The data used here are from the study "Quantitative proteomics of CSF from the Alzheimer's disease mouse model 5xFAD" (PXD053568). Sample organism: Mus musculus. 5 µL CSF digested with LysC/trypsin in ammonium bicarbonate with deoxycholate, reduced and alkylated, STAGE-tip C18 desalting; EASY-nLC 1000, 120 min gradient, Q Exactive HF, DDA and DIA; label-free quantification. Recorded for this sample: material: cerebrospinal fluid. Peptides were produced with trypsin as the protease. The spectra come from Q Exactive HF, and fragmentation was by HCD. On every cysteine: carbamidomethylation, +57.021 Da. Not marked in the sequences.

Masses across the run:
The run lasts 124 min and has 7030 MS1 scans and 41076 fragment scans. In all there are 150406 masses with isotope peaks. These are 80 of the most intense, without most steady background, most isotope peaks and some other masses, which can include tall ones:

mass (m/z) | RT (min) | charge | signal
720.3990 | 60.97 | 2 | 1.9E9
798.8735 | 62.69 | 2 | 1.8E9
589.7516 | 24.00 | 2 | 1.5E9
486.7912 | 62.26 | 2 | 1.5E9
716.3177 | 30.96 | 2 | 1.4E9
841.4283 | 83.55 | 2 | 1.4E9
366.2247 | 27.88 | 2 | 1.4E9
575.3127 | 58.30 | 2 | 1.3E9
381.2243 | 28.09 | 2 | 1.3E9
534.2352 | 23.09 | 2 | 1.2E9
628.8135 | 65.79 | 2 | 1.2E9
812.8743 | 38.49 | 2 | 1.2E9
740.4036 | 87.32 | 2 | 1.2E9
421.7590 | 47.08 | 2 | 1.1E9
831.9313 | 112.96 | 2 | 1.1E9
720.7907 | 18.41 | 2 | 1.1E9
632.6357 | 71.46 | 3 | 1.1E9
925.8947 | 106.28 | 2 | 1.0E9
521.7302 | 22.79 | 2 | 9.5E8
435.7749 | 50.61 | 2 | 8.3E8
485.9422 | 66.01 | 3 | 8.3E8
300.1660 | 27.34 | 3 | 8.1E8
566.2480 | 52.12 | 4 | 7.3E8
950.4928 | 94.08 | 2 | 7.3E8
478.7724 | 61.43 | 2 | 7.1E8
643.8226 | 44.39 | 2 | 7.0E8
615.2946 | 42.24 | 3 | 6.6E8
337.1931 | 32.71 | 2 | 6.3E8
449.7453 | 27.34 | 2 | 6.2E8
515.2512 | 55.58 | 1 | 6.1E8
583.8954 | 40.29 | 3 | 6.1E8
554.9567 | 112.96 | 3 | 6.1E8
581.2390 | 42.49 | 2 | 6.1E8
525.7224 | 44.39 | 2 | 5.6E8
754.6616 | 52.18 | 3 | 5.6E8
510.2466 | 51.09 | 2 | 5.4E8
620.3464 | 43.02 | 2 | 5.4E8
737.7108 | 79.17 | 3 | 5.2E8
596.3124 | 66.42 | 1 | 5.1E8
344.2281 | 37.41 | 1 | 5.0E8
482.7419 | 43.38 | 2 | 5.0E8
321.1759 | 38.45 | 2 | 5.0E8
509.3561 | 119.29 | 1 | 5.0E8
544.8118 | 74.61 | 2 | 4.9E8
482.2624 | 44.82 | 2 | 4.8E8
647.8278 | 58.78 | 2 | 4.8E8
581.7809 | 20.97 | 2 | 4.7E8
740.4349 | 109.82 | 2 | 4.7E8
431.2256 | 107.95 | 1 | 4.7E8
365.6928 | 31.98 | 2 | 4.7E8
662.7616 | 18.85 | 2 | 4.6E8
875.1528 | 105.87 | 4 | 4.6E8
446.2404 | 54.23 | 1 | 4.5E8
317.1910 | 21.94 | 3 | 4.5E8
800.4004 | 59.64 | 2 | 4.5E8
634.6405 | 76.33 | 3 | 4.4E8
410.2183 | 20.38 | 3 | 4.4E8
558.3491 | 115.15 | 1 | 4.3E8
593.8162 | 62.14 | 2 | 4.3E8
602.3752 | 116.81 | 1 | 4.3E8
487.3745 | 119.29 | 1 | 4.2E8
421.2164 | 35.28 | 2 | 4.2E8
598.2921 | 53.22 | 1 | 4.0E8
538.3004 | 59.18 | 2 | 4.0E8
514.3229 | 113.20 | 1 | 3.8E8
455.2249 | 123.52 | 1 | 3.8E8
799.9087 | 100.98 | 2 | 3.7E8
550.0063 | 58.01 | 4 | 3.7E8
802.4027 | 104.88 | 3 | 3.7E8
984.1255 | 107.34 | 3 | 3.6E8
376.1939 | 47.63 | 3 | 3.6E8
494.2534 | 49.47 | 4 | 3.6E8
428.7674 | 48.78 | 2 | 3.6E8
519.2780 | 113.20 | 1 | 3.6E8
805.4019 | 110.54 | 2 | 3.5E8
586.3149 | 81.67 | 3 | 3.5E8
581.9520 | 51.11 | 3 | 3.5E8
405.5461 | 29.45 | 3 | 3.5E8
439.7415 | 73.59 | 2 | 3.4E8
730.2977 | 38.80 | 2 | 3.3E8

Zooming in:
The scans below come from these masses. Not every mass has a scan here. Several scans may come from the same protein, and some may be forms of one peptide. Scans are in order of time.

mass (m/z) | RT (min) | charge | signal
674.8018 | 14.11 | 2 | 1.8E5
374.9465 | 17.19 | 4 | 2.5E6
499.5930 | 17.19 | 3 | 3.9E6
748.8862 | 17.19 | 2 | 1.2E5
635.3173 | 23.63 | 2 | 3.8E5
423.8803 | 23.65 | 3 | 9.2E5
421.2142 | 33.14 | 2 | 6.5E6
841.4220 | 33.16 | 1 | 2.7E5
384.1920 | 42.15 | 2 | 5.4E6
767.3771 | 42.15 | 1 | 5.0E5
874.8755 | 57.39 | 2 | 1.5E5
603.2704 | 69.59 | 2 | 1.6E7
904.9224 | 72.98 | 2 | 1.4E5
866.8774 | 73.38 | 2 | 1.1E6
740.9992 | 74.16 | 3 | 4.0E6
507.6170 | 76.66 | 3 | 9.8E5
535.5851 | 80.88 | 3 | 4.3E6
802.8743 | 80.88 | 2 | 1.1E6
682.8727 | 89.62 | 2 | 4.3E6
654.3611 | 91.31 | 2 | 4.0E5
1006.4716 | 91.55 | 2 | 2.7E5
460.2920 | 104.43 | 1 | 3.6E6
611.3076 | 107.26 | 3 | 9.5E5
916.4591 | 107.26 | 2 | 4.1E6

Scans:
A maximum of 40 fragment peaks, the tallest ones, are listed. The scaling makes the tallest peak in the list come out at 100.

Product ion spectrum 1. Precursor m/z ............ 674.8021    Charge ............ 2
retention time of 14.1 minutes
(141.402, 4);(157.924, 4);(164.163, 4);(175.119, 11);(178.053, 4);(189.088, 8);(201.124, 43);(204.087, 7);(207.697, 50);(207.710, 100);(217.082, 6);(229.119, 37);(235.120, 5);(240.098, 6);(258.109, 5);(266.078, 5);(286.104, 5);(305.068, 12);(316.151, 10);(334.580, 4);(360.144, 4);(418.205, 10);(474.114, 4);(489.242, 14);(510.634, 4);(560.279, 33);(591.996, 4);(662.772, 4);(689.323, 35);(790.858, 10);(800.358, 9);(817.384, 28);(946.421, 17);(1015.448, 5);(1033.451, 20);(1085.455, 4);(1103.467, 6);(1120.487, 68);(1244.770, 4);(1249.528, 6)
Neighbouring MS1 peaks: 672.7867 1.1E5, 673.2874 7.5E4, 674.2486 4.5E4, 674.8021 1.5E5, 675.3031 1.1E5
Annotation: 175.119 [y1], 418.205 [y3], 489.242 [y4], 560.279 [y5], 689.323 [y6], 817.384 [y7], 946.421 [y8], 1033.451 [y9], 1120.487 [y10], 1249.528 [y11], 229.119 [b2], 316.151 [b3], 800.358 [y7-NH3], 1015.448 [y9-H2O], 1103.467 [y10-NH3], 201.124 [a2], 189.088 [int ES-CO], 217.082 [int ES], 240.098 [int EQ-H2O], 258.109 [int EQ]
Top candidate: VESSEQEAANER
Match confidence: 0.75
Runners-up: none found

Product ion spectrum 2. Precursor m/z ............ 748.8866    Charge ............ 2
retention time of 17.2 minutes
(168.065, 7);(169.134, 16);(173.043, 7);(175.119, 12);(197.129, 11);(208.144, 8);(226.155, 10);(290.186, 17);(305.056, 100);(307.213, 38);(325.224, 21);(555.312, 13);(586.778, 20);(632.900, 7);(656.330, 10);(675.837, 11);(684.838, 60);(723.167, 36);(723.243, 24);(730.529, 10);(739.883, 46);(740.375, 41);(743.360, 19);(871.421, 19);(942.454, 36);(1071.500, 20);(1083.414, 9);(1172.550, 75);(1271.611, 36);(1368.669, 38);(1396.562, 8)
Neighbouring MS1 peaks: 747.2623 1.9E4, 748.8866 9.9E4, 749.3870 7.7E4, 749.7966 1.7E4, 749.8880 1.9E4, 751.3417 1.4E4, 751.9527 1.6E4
Annotation: 175.119 [y1], 656.330 [y5], 743.360 [y6], 871.421 [y7], 942.454 [y8], 1071.500 [y9], 1172.550 [y10], 586.778 [y10^2], 1271.611 [y11], 1368.669 [y12], 684.838 [y12^2], 226.155 [b2], 325.224 [b3], 555.312 [b5], 675.837 [y12-H2O^2], 208.144 [b2-H2O], 307.213 [b3-H2O], 739.883 [precursor-H2O^2], 740.375 [precursor-NH3^2], 169.134 [int PV-CO], 197.129 [int PV]
Top candidate: KPVTEAQSCHLAR
Match confidence: 0.99
Runners-up: none found
Protein: Inhibitor of carbonic anhydrase (Inhca, Q9DBD0)

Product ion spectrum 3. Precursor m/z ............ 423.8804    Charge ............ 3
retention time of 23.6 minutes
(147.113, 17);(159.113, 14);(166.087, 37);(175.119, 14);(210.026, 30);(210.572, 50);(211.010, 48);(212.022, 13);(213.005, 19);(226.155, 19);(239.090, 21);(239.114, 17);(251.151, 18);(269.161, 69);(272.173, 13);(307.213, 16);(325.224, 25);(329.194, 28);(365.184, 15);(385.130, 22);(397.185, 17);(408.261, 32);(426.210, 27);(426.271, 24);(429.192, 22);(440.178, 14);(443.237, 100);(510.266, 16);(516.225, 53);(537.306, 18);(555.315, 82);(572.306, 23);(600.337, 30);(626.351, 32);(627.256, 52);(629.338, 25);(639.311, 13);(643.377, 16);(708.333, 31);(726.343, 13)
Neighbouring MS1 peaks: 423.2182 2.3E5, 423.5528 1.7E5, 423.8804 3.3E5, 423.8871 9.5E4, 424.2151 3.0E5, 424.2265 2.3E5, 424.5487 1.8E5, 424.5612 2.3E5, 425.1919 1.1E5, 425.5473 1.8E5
Compared with scan 2, the neutral mass is about 227.14 Da lighter. The peaks in common include that scan's b2, b3 and b5. Moved by the same mass: scan 2's y5 to 429.192 (y3 here), y6 to 516.225 (y4 here).
Annotation: 269.161 [y2], 429.192 [y3], 516.225 [y4], 226.155 [b2], 325.224 [b3], 426.271 [b4], 555.315 [b5], 626.351 [b6], 251.151 [y2-H2O], 627.256 [y5-NH3], 307.213 [b3-H2O], 408.261 [b4-H2O], 537.306 [b5-H2O], 385.130 [int SCH]
Top candidate: KPVTEAQSCHL
Match confidence: 0.99
Runners-up: none found
Protein: Inhibitor of carbonic anhydrase (Inhca, Q9DBD0)

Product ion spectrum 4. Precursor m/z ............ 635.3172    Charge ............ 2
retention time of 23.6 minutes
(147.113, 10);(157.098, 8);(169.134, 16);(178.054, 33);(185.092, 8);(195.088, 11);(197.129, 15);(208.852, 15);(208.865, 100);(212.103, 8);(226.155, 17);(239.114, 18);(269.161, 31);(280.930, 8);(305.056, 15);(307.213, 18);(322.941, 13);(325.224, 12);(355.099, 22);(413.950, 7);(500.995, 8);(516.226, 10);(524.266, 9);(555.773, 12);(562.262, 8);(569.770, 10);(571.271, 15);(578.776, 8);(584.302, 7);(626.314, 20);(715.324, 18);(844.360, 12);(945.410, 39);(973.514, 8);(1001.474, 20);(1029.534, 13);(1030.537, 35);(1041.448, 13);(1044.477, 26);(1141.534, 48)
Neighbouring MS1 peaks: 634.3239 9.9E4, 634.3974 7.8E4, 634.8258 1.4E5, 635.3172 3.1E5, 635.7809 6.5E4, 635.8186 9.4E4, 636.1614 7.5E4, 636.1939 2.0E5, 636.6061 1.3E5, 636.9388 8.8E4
The same neutral mass as scan 3, at another charge and at about the same time. Recurring here: that scan's b2, b3, y2 and y4.
Annotation: 269.161 [y2], 516.226 [y4], 715.324 [y6], 844.360 [y7], 945.410 [y8], 1044.477 [y9], 1141.534 [y10], 571.271 [y10^2], 226.155 [b2], 325.224 [b3], 1001.474 [b9], 569.770 [b10^2], 562.262 [y10-H2O^2], 307.213 [b3-H2O], 626.314 [precursor-H2O^2], 169.134 [int PV-CO], 197.129 [int PV]
Top candidate: KPVTEAQSCHL
Match confidence: 0.99
Runners-up: none found
Protein: Inhibitor of carbonic anhydrase (Inhca, Q9DBD0)

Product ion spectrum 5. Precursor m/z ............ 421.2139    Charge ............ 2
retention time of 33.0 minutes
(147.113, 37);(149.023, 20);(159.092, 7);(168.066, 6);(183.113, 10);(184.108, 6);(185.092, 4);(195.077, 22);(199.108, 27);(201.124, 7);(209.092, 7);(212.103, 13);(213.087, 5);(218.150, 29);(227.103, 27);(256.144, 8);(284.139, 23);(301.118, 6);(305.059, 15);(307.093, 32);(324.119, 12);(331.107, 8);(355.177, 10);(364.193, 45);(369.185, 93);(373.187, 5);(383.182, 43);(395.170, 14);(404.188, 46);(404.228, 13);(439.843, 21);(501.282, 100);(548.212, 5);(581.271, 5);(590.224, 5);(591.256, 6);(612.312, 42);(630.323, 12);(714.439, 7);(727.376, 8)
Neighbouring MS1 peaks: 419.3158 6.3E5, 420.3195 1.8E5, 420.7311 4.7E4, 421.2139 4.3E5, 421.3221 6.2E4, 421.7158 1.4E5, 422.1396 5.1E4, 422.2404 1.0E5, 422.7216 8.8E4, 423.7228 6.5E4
Annotation: 147.113 [y1], 218.150 [y2], 404.228 [y3], 501.282 [y4], 630.323 [y5], 727.376 [y6], 364.193 [y6^2], 212.103 [b2], 201.124 [y2-NH3], 612.312 [y5-H2O], 195.077 [b2-NH3], 324.119 [b3-NH3], 184.108 [a2], 199.108 [int PE-CO], 209.092 [int PE-H2O], 227.103 [int PE], 256.144 [int PW-CO], 284.139 [int PW], 355.177 [int PWA], 581.271 [int PEPWA], 159.092 [W immonium]
Top candidate: NPEPWAK
Match confidence: 0.99
Runners-up: none found
Protein: Inhibitor of carbonic anhydrase (Inhca, Q9DBD0)

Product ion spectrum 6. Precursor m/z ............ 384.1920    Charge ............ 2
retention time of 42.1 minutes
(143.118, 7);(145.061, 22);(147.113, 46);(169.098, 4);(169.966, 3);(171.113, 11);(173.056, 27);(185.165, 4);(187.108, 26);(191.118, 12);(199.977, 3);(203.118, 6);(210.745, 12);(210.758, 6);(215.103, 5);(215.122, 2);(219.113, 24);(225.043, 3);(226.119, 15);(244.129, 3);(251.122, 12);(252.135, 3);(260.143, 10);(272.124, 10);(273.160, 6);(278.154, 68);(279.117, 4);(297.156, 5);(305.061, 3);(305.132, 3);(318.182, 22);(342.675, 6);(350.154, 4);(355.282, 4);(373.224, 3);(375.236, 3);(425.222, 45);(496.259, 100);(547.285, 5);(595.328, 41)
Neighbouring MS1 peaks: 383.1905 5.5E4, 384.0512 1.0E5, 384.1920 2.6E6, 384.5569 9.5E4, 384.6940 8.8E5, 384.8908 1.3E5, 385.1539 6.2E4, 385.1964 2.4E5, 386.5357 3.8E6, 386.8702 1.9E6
Annotation: 147.113 [y1], 278.154 [y2], 425.222 [y3], 496.259 [y4], 595.328 [y5], 173.056 [b2], 272.124 [b3], 260.143 [y2-H2O], 145.061 [a2], 244.129 [a3], 143.118 [int VA-CO], 171.113 [int VA], 187.108 [int DV-CO], 191.118 [int AF-CO], 215.103 [int DV], 219.113 [int AF], 251.122 [int FM-CO], 279.117 [int FM], 318.182 [int VAF], 350.154 [int AFM]
Top candidate: GDVAFMK
Match confidence: 0.99
Runners-up: none found
Protein: Inhibitor of carbonic anhydrase (Inhca, Q9DBD0)

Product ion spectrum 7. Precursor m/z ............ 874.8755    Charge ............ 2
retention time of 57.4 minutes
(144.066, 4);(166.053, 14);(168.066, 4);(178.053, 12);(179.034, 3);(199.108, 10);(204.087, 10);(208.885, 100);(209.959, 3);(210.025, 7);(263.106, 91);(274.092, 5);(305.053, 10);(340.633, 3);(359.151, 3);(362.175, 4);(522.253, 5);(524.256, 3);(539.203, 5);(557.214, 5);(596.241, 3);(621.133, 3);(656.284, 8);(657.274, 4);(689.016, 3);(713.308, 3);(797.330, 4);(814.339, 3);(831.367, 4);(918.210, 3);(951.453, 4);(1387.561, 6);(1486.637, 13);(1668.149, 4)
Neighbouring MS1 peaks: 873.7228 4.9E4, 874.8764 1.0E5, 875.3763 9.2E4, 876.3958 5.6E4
Annotation: 166.053 [y1], 263.106 [y2], 362.175 [y3], 557.214 [b5], 656.284 [b6], 713.308 [b7], 1387.561 [b13], 1486.637 [b14], 199.108 [y2-CH4SO], 539.203 [b5-H2O]
Top candidate: SCHTAVGTSEGWNVPM(+15.99)
Match confidence: 0.98
Runners-up: none found
Protein: Inhibitor of carbonic anhydrase (Inhca, Q9DBD0)

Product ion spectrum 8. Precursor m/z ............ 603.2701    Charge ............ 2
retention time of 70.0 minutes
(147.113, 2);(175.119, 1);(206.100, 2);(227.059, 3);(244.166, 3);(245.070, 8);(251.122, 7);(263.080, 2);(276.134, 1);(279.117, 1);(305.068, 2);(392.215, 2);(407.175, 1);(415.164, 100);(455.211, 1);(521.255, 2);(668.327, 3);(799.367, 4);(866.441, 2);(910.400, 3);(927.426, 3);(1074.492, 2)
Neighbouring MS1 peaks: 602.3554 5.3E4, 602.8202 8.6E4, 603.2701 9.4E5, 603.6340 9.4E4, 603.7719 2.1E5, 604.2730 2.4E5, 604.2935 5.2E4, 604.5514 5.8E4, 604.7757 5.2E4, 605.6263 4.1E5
Annotation: 147.113 [y1], 392.215 [y4], 521.255 [y5], 668.327 [y6], 799.367 [y7], 927.426 [y8], 1074.492 [y9], 279.117 [b2], 407.175 [b3], 910.400 [y8-NH3], 455.211 [y8-H2O^2], 251.122 [a2]
Top candidate: MFQMFESSAK
Match confidence: 0.99
Runners-up: none found
Protein: Inhibitor of carbonic anhydrase (Inhca, Q9DBD0)

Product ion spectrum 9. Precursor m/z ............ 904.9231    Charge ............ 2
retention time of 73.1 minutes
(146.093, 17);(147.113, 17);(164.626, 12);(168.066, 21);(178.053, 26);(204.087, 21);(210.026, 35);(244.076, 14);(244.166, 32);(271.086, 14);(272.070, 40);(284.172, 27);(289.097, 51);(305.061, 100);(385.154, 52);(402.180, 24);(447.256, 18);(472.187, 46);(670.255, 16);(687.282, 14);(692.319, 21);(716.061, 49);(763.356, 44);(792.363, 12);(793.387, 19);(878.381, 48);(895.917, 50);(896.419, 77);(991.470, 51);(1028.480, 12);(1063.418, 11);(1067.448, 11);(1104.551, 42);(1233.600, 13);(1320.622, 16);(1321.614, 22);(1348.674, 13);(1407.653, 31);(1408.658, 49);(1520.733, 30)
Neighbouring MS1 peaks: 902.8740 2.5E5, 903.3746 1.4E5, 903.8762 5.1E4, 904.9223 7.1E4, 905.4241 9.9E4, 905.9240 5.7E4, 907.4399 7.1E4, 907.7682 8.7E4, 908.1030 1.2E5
Annotation: 147.113 [y1], 284.172 [y2], 692.319 [y5], 763.356 [y6], 878.381 [y7], 991.470 [y8], 1104.551 [y9], 1233.600 [y10], 1320.622 [y11], 1407.653 [y12], 1520.733 [y13], 289.097 [b2], 402.180 [b3], 271.086 [b2-H2O], 272.070 [b2-NH3], 385.154 [b3-NH3], 472.187 [b4-NH3], 687.282 [b6-H2O], 1028.480 [b9-H2O], 895.917 [precursor-H2O^2], 896.419 [precursor-H2O^2 isotope], 1321.614 [y11 isotope], 1408.658 [y12 isotope]
Top candidate: QCLSSELLDACTFHK
Match confidence: 0.99
Runners-up: none found
Protein: Inhibitor of carbonic anhydrase (Inhca, Q9DBD0)

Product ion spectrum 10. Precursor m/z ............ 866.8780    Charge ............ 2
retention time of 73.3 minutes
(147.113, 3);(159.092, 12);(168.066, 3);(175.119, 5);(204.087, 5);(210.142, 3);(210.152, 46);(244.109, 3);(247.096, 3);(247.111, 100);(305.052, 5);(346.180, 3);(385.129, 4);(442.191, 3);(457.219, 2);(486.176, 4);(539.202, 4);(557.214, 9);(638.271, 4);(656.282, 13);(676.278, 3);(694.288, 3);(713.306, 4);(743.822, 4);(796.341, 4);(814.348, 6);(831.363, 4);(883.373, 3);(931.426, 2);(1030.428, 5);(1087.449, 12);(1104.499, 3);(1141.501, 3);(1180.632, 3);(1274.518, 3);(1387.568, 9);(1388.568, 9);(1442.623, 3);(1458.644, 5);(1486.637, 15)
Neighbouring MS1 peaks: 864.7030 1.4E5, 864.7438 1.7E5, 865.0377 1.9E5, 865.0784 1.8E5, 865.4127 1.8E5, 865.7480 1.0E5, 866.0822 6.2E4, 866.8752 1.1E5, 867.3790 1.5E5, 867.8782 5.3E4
Relative to scan 7, the neutral mass is about 15.99 Da lighter. Recurring here: that scan's b5, b6, b7, b13 and b14. Shifted by that mass: that scan's y2 to 247.111, y3 to 346.180.
Annotation: 247.111 [y2], 346.180 [y3], 385.129 [b3], 486.176 [b4], 557.214 [b5], 656.282 [b6], 713.306 [b7], 814.348 [b8], 1030.428 [b10], 1087.449 [b11], 1387.568 [b13], 694.288 [b13^2], 1486.637 [b14], 743.822 [b14^2], 539.202 [b5-H2O], 638.271 [b6-H2O], 796.341 [b8-H2O], 883.373 [b9-H2O], 442.191 [b9-H2O^2], 1458.644 [a14], 244.109 [int GW], 457.219 [int GWNV], 159.092 [W immonium], 1388.568 [b13 isotope]
Top candidate: SCHTAVGTSEGWNVPM
Match confidence: 0.99
Runners-up: none found
Protein: Inhibitor of carbonic anhydrase (Inhca, Q9DBD0)

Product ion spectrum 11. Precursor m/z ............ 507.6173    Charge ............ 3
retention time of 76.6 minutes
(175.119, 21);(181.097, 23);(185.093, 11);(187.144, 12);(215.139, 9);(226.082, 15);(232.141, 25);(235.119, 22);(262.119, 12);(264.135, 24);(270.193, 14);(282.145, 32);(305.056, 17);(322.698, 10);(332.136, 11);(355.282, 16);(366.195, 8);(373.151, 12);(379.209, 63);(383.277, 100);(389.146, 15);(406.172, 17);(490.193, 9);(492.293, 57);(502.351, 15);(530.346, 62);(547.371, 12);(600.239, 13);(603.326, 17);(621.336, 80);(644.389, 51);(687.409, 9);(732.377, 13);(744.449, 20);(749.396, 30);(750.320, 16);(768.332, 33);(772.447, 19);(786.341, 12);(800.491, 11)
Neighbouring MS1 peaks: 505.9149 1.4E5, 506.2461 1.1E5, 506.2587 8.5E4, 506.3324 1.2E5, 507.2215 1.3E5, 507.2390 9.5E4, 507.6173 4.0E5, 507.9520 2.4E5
Annotation: 175.119 [y1], 232.141 [y2], 379.209 [y3], 492.293 [y4], 621.336 [y5], 749.396 [y6], 270.193 [b2], 383.277 [b3], 530.346 [b4], 644.389 [b5], 322.698 [b5^2], 772.447 [b6], 603.326 [y5-H2O], 366.195 [y6-H2O^2], 355.282 [a3], 502.351 [a4], 744.449 [a6], 262.119 [int FN]
Top candidate: RILFNQQELFGR
Match confidence: 0.99
Runners-up: none found
Protein: Inhibitor of carbonic anhydrase (Inhca, Q9DBD0)

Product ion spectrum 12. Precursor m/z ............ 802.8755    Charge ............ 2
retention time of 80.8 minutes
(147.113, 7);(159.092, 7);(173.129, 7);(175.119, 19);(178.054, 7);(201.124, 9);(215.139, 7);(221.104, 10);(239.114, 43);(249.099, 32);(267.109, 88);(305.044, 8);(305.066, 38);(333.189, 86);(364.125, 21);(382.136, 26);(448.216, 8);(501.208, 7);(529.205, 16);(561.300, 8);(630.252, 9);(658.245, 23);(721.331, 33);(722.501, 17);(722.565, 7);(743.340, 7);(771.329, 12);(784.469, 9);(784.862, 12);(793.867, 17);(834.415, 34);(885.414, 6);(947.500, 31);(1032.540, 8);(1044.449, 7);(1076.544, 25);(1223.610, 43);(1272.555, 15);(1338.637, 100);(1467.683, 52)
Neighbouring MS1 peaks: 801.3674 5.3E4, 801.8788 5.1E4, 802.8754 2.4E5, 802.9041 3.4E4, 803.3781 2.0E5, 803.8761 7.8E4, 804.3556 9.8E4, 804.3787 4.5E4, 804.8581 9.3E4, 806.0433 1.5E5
Annotation: 175.119 [y1], 333.189 [y3], 448.216 [y4], 561.300 [y5], 721.331 [y6], 834.415 [y7], 947.500 [y8], 1076.544 [y9], 1223.610 [y10], 1338.637 [y11], 1467.683 [y12], 267.109 [b2], 382.136 [b3], 529.205 [b4], 658.245 [b5], 771.329 [b6], 1044.449 [b8], 1272.555 [b10], 249.099 [b2-H2O], 364.125 [b3-H2O], 239.114 [a2], 501.208 [a4], 630.252 [a5], 743.340 [a6], 793.867 [precursor-H2O^2]
Top candidate: HEDFELLCLDGTR
Match confidence: 0.99
Runners-up: none found
Protein: Inhibitor of carbonic anhydrase (Inhca, Q9DBD0)

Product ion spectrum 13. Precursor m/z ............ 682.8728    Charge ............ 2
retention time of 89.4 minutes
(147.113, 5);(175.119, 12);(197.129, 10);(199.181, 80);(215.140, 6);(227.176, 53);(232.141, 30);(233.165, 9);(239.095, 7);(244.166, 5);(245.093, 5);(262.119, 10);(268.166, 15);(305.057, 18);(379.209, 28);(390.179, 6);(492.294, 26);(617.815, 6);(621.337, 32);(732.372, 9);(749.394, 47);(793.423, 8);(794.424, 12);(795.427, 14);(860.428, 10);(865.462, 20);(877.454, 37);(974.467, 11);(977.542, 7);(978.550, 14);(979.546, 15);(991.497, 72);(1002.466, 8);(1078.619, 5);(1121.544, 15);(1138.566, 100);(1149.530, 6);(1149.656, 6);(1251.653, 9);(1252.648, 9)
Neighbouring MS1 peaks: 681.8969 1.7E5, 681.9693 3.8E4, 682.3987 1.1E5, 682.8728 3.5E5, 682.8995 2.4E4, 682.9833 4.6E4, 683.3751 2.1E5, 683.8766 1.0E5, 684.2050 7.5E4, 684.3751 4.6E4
Compared with scan 11, the neutral mass is about 156.10 Da lighter. The peaks in common include scan 11's y1, y2, y3, y4, y5 and y6. Moved by the same mass: that scan's b3 to 227.176 (b2 here).
Annotation: 175.119 [y1], 232.141 [y2], 379.209 [y3], 492.294 [y4], 621.337 [y5], 749.394 [y6], 877.454 [y7], 991.497 [y8], 1138.566 [y9], 1251.653 [y10], 227.176 [b2], 732.372 [y6-NH3], 860.428 [y7-NH3], 974.467 [y8-NH3], 1121.544 [y9-NH3], 617.815 [y10-NH3^2], 199.181 [a2], 262.119 [int FN], 390.179 [int FNQ], 1252.648 [y10 isotope]
Top candidate: ILFNQQELFGR
Match confidence: 0.99
Runners-up: none found
Protein: Inhibitor of carbonic anhydrase (Inhca, Q9DBD0)

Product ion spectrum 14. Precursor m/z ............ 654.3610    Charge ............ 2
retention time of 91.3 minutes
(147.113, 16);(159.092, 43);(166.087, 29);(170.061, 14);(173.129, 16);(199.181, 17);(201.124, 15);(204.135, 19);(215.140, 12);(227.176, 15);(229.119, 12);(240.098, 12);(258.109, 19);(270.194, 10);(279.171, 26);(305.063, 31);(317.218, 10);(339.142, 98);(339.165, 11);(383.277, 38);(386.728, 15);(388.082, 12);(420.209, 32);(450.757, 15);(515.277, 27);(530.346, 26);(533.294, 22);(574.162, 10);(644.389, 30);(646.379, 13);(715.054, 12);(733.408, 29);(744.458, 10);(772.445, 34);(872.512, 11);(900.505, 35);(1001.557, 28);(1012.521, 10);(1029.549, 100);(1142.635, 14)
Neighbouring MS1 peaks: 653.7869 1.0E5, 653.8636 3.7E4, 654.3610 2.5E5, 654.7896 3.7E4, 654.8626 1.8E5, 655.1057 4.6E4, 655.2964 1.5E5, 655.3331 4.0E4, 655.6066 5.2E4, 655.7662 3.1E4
Against scan 11, the neutral mass is about 213.12 Da lighter. Shared peaks include that scan's b2, b3, b4, b5 and b6. Moved by the same mass: scan 11's y3 to 166.087 (y1 here), y4 to 279.171 (y2 here).
Annotation: 166.087 [y1], 279.171 [y2], 270.194 [b2], 383.277 [b3], 530.346 [b4], 644.389 [b5], 772.445 [b6], 386.728 [b6^2], 900.505 [b7], 450.757 [b7^2], 1029.549 [b8], 515.277 [b8^2], 1142.635 [b9], 1012.521 [b8-NH3], 744.458 [a6], 872.512 [a7], 1001.557 [a8], 199.181 [int IL-CO], 227.176 [int IL], 240.098 [int QE-H2O], 258.109 [int QE]
Top candidate: RILFNQQELF
Match confidence: 0.99
Runners-up: none found
Protein: Inhibitor of carbonic anhydrase (Inhca, Q9DBD0)

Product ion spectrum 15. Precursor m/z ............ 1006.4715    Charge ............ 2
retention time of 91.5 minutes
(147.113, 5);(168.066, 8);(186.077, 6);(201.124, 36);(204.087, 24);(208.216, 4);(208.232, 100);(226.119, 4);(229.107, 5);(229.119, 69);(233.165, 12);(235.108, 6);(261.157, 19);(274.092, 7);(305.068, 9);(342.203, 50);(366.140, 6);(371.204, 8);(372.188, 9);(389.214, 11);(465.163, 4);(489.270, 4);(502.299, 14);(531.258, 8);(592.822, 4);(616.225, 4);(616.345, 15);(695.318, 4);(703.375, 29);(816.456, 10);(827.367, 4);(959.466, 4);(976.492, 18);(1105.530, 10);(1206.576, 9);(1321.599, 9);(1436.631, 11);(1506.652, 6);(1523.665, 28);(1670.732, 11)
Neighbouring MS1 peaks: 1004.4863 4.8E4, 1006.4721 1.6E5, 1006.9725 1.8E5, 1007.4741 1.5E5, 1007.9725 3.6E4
Annotation: 147.113 [y1], 261.157 [y2], 389.214 [y3], 502.299 [y4], 616.345 [y5], 703.375 [y6], 816.456 [y7], 976.492 [y8], 1105.530 [y9], 1206.576 [y10], 1321.599 [y11], 1436.631 [y12], 1523.665 [y13], 1670.732 [y14], 229.119 [b2], 342.203 [b3], 489.270 [b4], 371.204 [y3-H2O], 372.188 [y3-NH3], 959.466 [y8-NH3], 201.124 [a2], 235.108 [int FS], 465.163 [int FSDD]
Top candidate: DLLFSDDTECLSNLQNK
Match confidence: 0.99
Runners-up: none found
Protein: Inhibitor of carbonic anhydrase (Inhca, Q9DBD0)

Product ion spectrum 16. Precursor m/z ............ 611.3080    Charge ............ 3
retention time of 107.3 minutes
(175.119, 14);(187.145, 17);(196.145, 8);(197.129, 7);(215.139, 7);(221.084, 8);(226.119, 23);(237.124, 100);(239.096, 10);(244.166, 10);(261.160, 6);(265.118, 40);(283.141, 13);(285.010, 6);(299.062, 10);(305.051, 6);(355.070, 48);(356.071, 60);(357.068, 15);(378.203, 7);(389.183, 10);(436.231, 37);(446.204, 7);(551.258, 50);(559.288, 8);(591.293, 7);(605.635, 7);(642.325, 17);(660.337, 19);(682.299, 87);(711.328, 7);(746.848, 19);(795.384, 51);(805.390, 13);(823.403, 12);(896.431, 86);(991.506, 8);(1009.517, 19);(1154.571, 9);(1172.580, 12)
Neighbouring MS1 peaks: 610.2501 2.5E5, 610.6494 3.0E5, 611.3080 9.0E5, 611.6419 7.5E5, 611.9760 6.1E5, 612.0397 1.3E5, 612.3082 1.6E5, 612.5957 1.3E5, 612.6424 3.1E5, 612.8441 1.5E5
Annotation: 175.119 [y1], 436.231 [y3], 551.258 [y4], 682.299 [y5], 795.384 [y6], 896.431 [y7], 1009.517 [y8], 1172.580 [y9], 265.118 [b2], 378.203 [b3], 660.337 [b6], 823.403 [b7], 991.506 [y8-H2O], 1154.571 [y9-H2O], 642.325 [b6-H2O], 805.390 [b7-H2O], 237.124 [a2], 605.635 [precursor-NH3^3], 187.145 [int LT-CO], 197.129 [int LT-H2O], 215.139 [int LT], 226.119 [int PQ], 283.141 [int GPQ], 389.183 [int PQY], 446.204 [int GPQY]
Top candidate: TYLGPQYLTLMDNFR
Match confidence: 0.99
Runners-up: none found
Protein: Inhibitor of carbonic anhydrase (Inhca, Q9DBD0)

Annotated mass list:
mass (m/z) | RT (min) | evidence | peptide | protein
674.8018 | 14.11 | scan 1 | VESSEQEAANER (uncertain) | -
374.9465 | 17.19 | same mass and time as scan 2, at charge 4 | KPVTEAQSCHLAR | Inhca
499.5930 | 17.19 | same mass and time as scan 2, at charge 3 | KPVTEAQSCHLAR | Inhca
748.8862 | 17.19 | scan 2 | KPVTEAQSCHLAR | Inhca
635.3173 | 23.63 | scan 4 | KPVTEAQSCHL | Inhca
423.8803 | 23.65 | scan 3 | KPVTEAQSCHL | Inhca
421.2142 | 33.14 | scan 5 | NPEPWAK | Inhca
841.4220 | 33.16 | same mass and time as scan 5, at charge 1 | NPEPWAK | Inhca
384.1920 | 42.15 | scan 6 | GDVAFMK | Inhca
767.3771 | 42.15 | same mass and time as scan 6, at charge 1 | GDVAFMK | Inhca
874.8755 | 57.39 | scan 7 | SCHTAVGTSEGWNVPM(+15.99) | Inhca
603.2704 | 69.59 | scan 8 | MFQMFESSAK | Inhca
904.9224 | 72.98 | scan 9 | QCLSSELLDACTFHK | Inhca
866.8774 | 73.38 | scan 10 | SCHTAVGTSEGWNVPM | Inhca
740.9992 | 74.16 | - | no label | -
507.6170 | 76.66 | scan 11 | RILFNQQELFGR | Inhca
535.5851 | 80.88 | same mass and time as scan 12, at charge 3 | HEDFELLCLDGTR | Inhca
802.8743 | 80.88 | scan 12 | HEDFELLCLDGTR | Inhca
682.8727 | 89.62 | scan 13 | ILFNQQELFGR | Inhca
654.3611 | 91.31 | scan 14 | RILFNQQELF | Inhca
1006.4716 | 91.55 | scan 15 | DLLFSDDTECLSNLQNK | Inhca
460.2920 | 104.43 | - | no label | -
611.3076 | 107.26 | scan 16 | TYLGPQYLTLMDNFR | Inhca
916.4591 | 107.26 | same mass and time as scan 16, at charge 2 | TYLGPQYLTLMDNFR | Inhca

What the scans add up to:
- Scans 2, 3, 4, 5, 6, 7, 8, 9, 10, 11, 12, 13, 14, 15 and 16: 13 peptides of Inhibitor of carbonic anhydrase (Inhca, Q9DBD0). These scans cover residues 469-484, 550-556, 568-574, 578-603, 621-632, 639-665 and 670-699 of its 700 residues.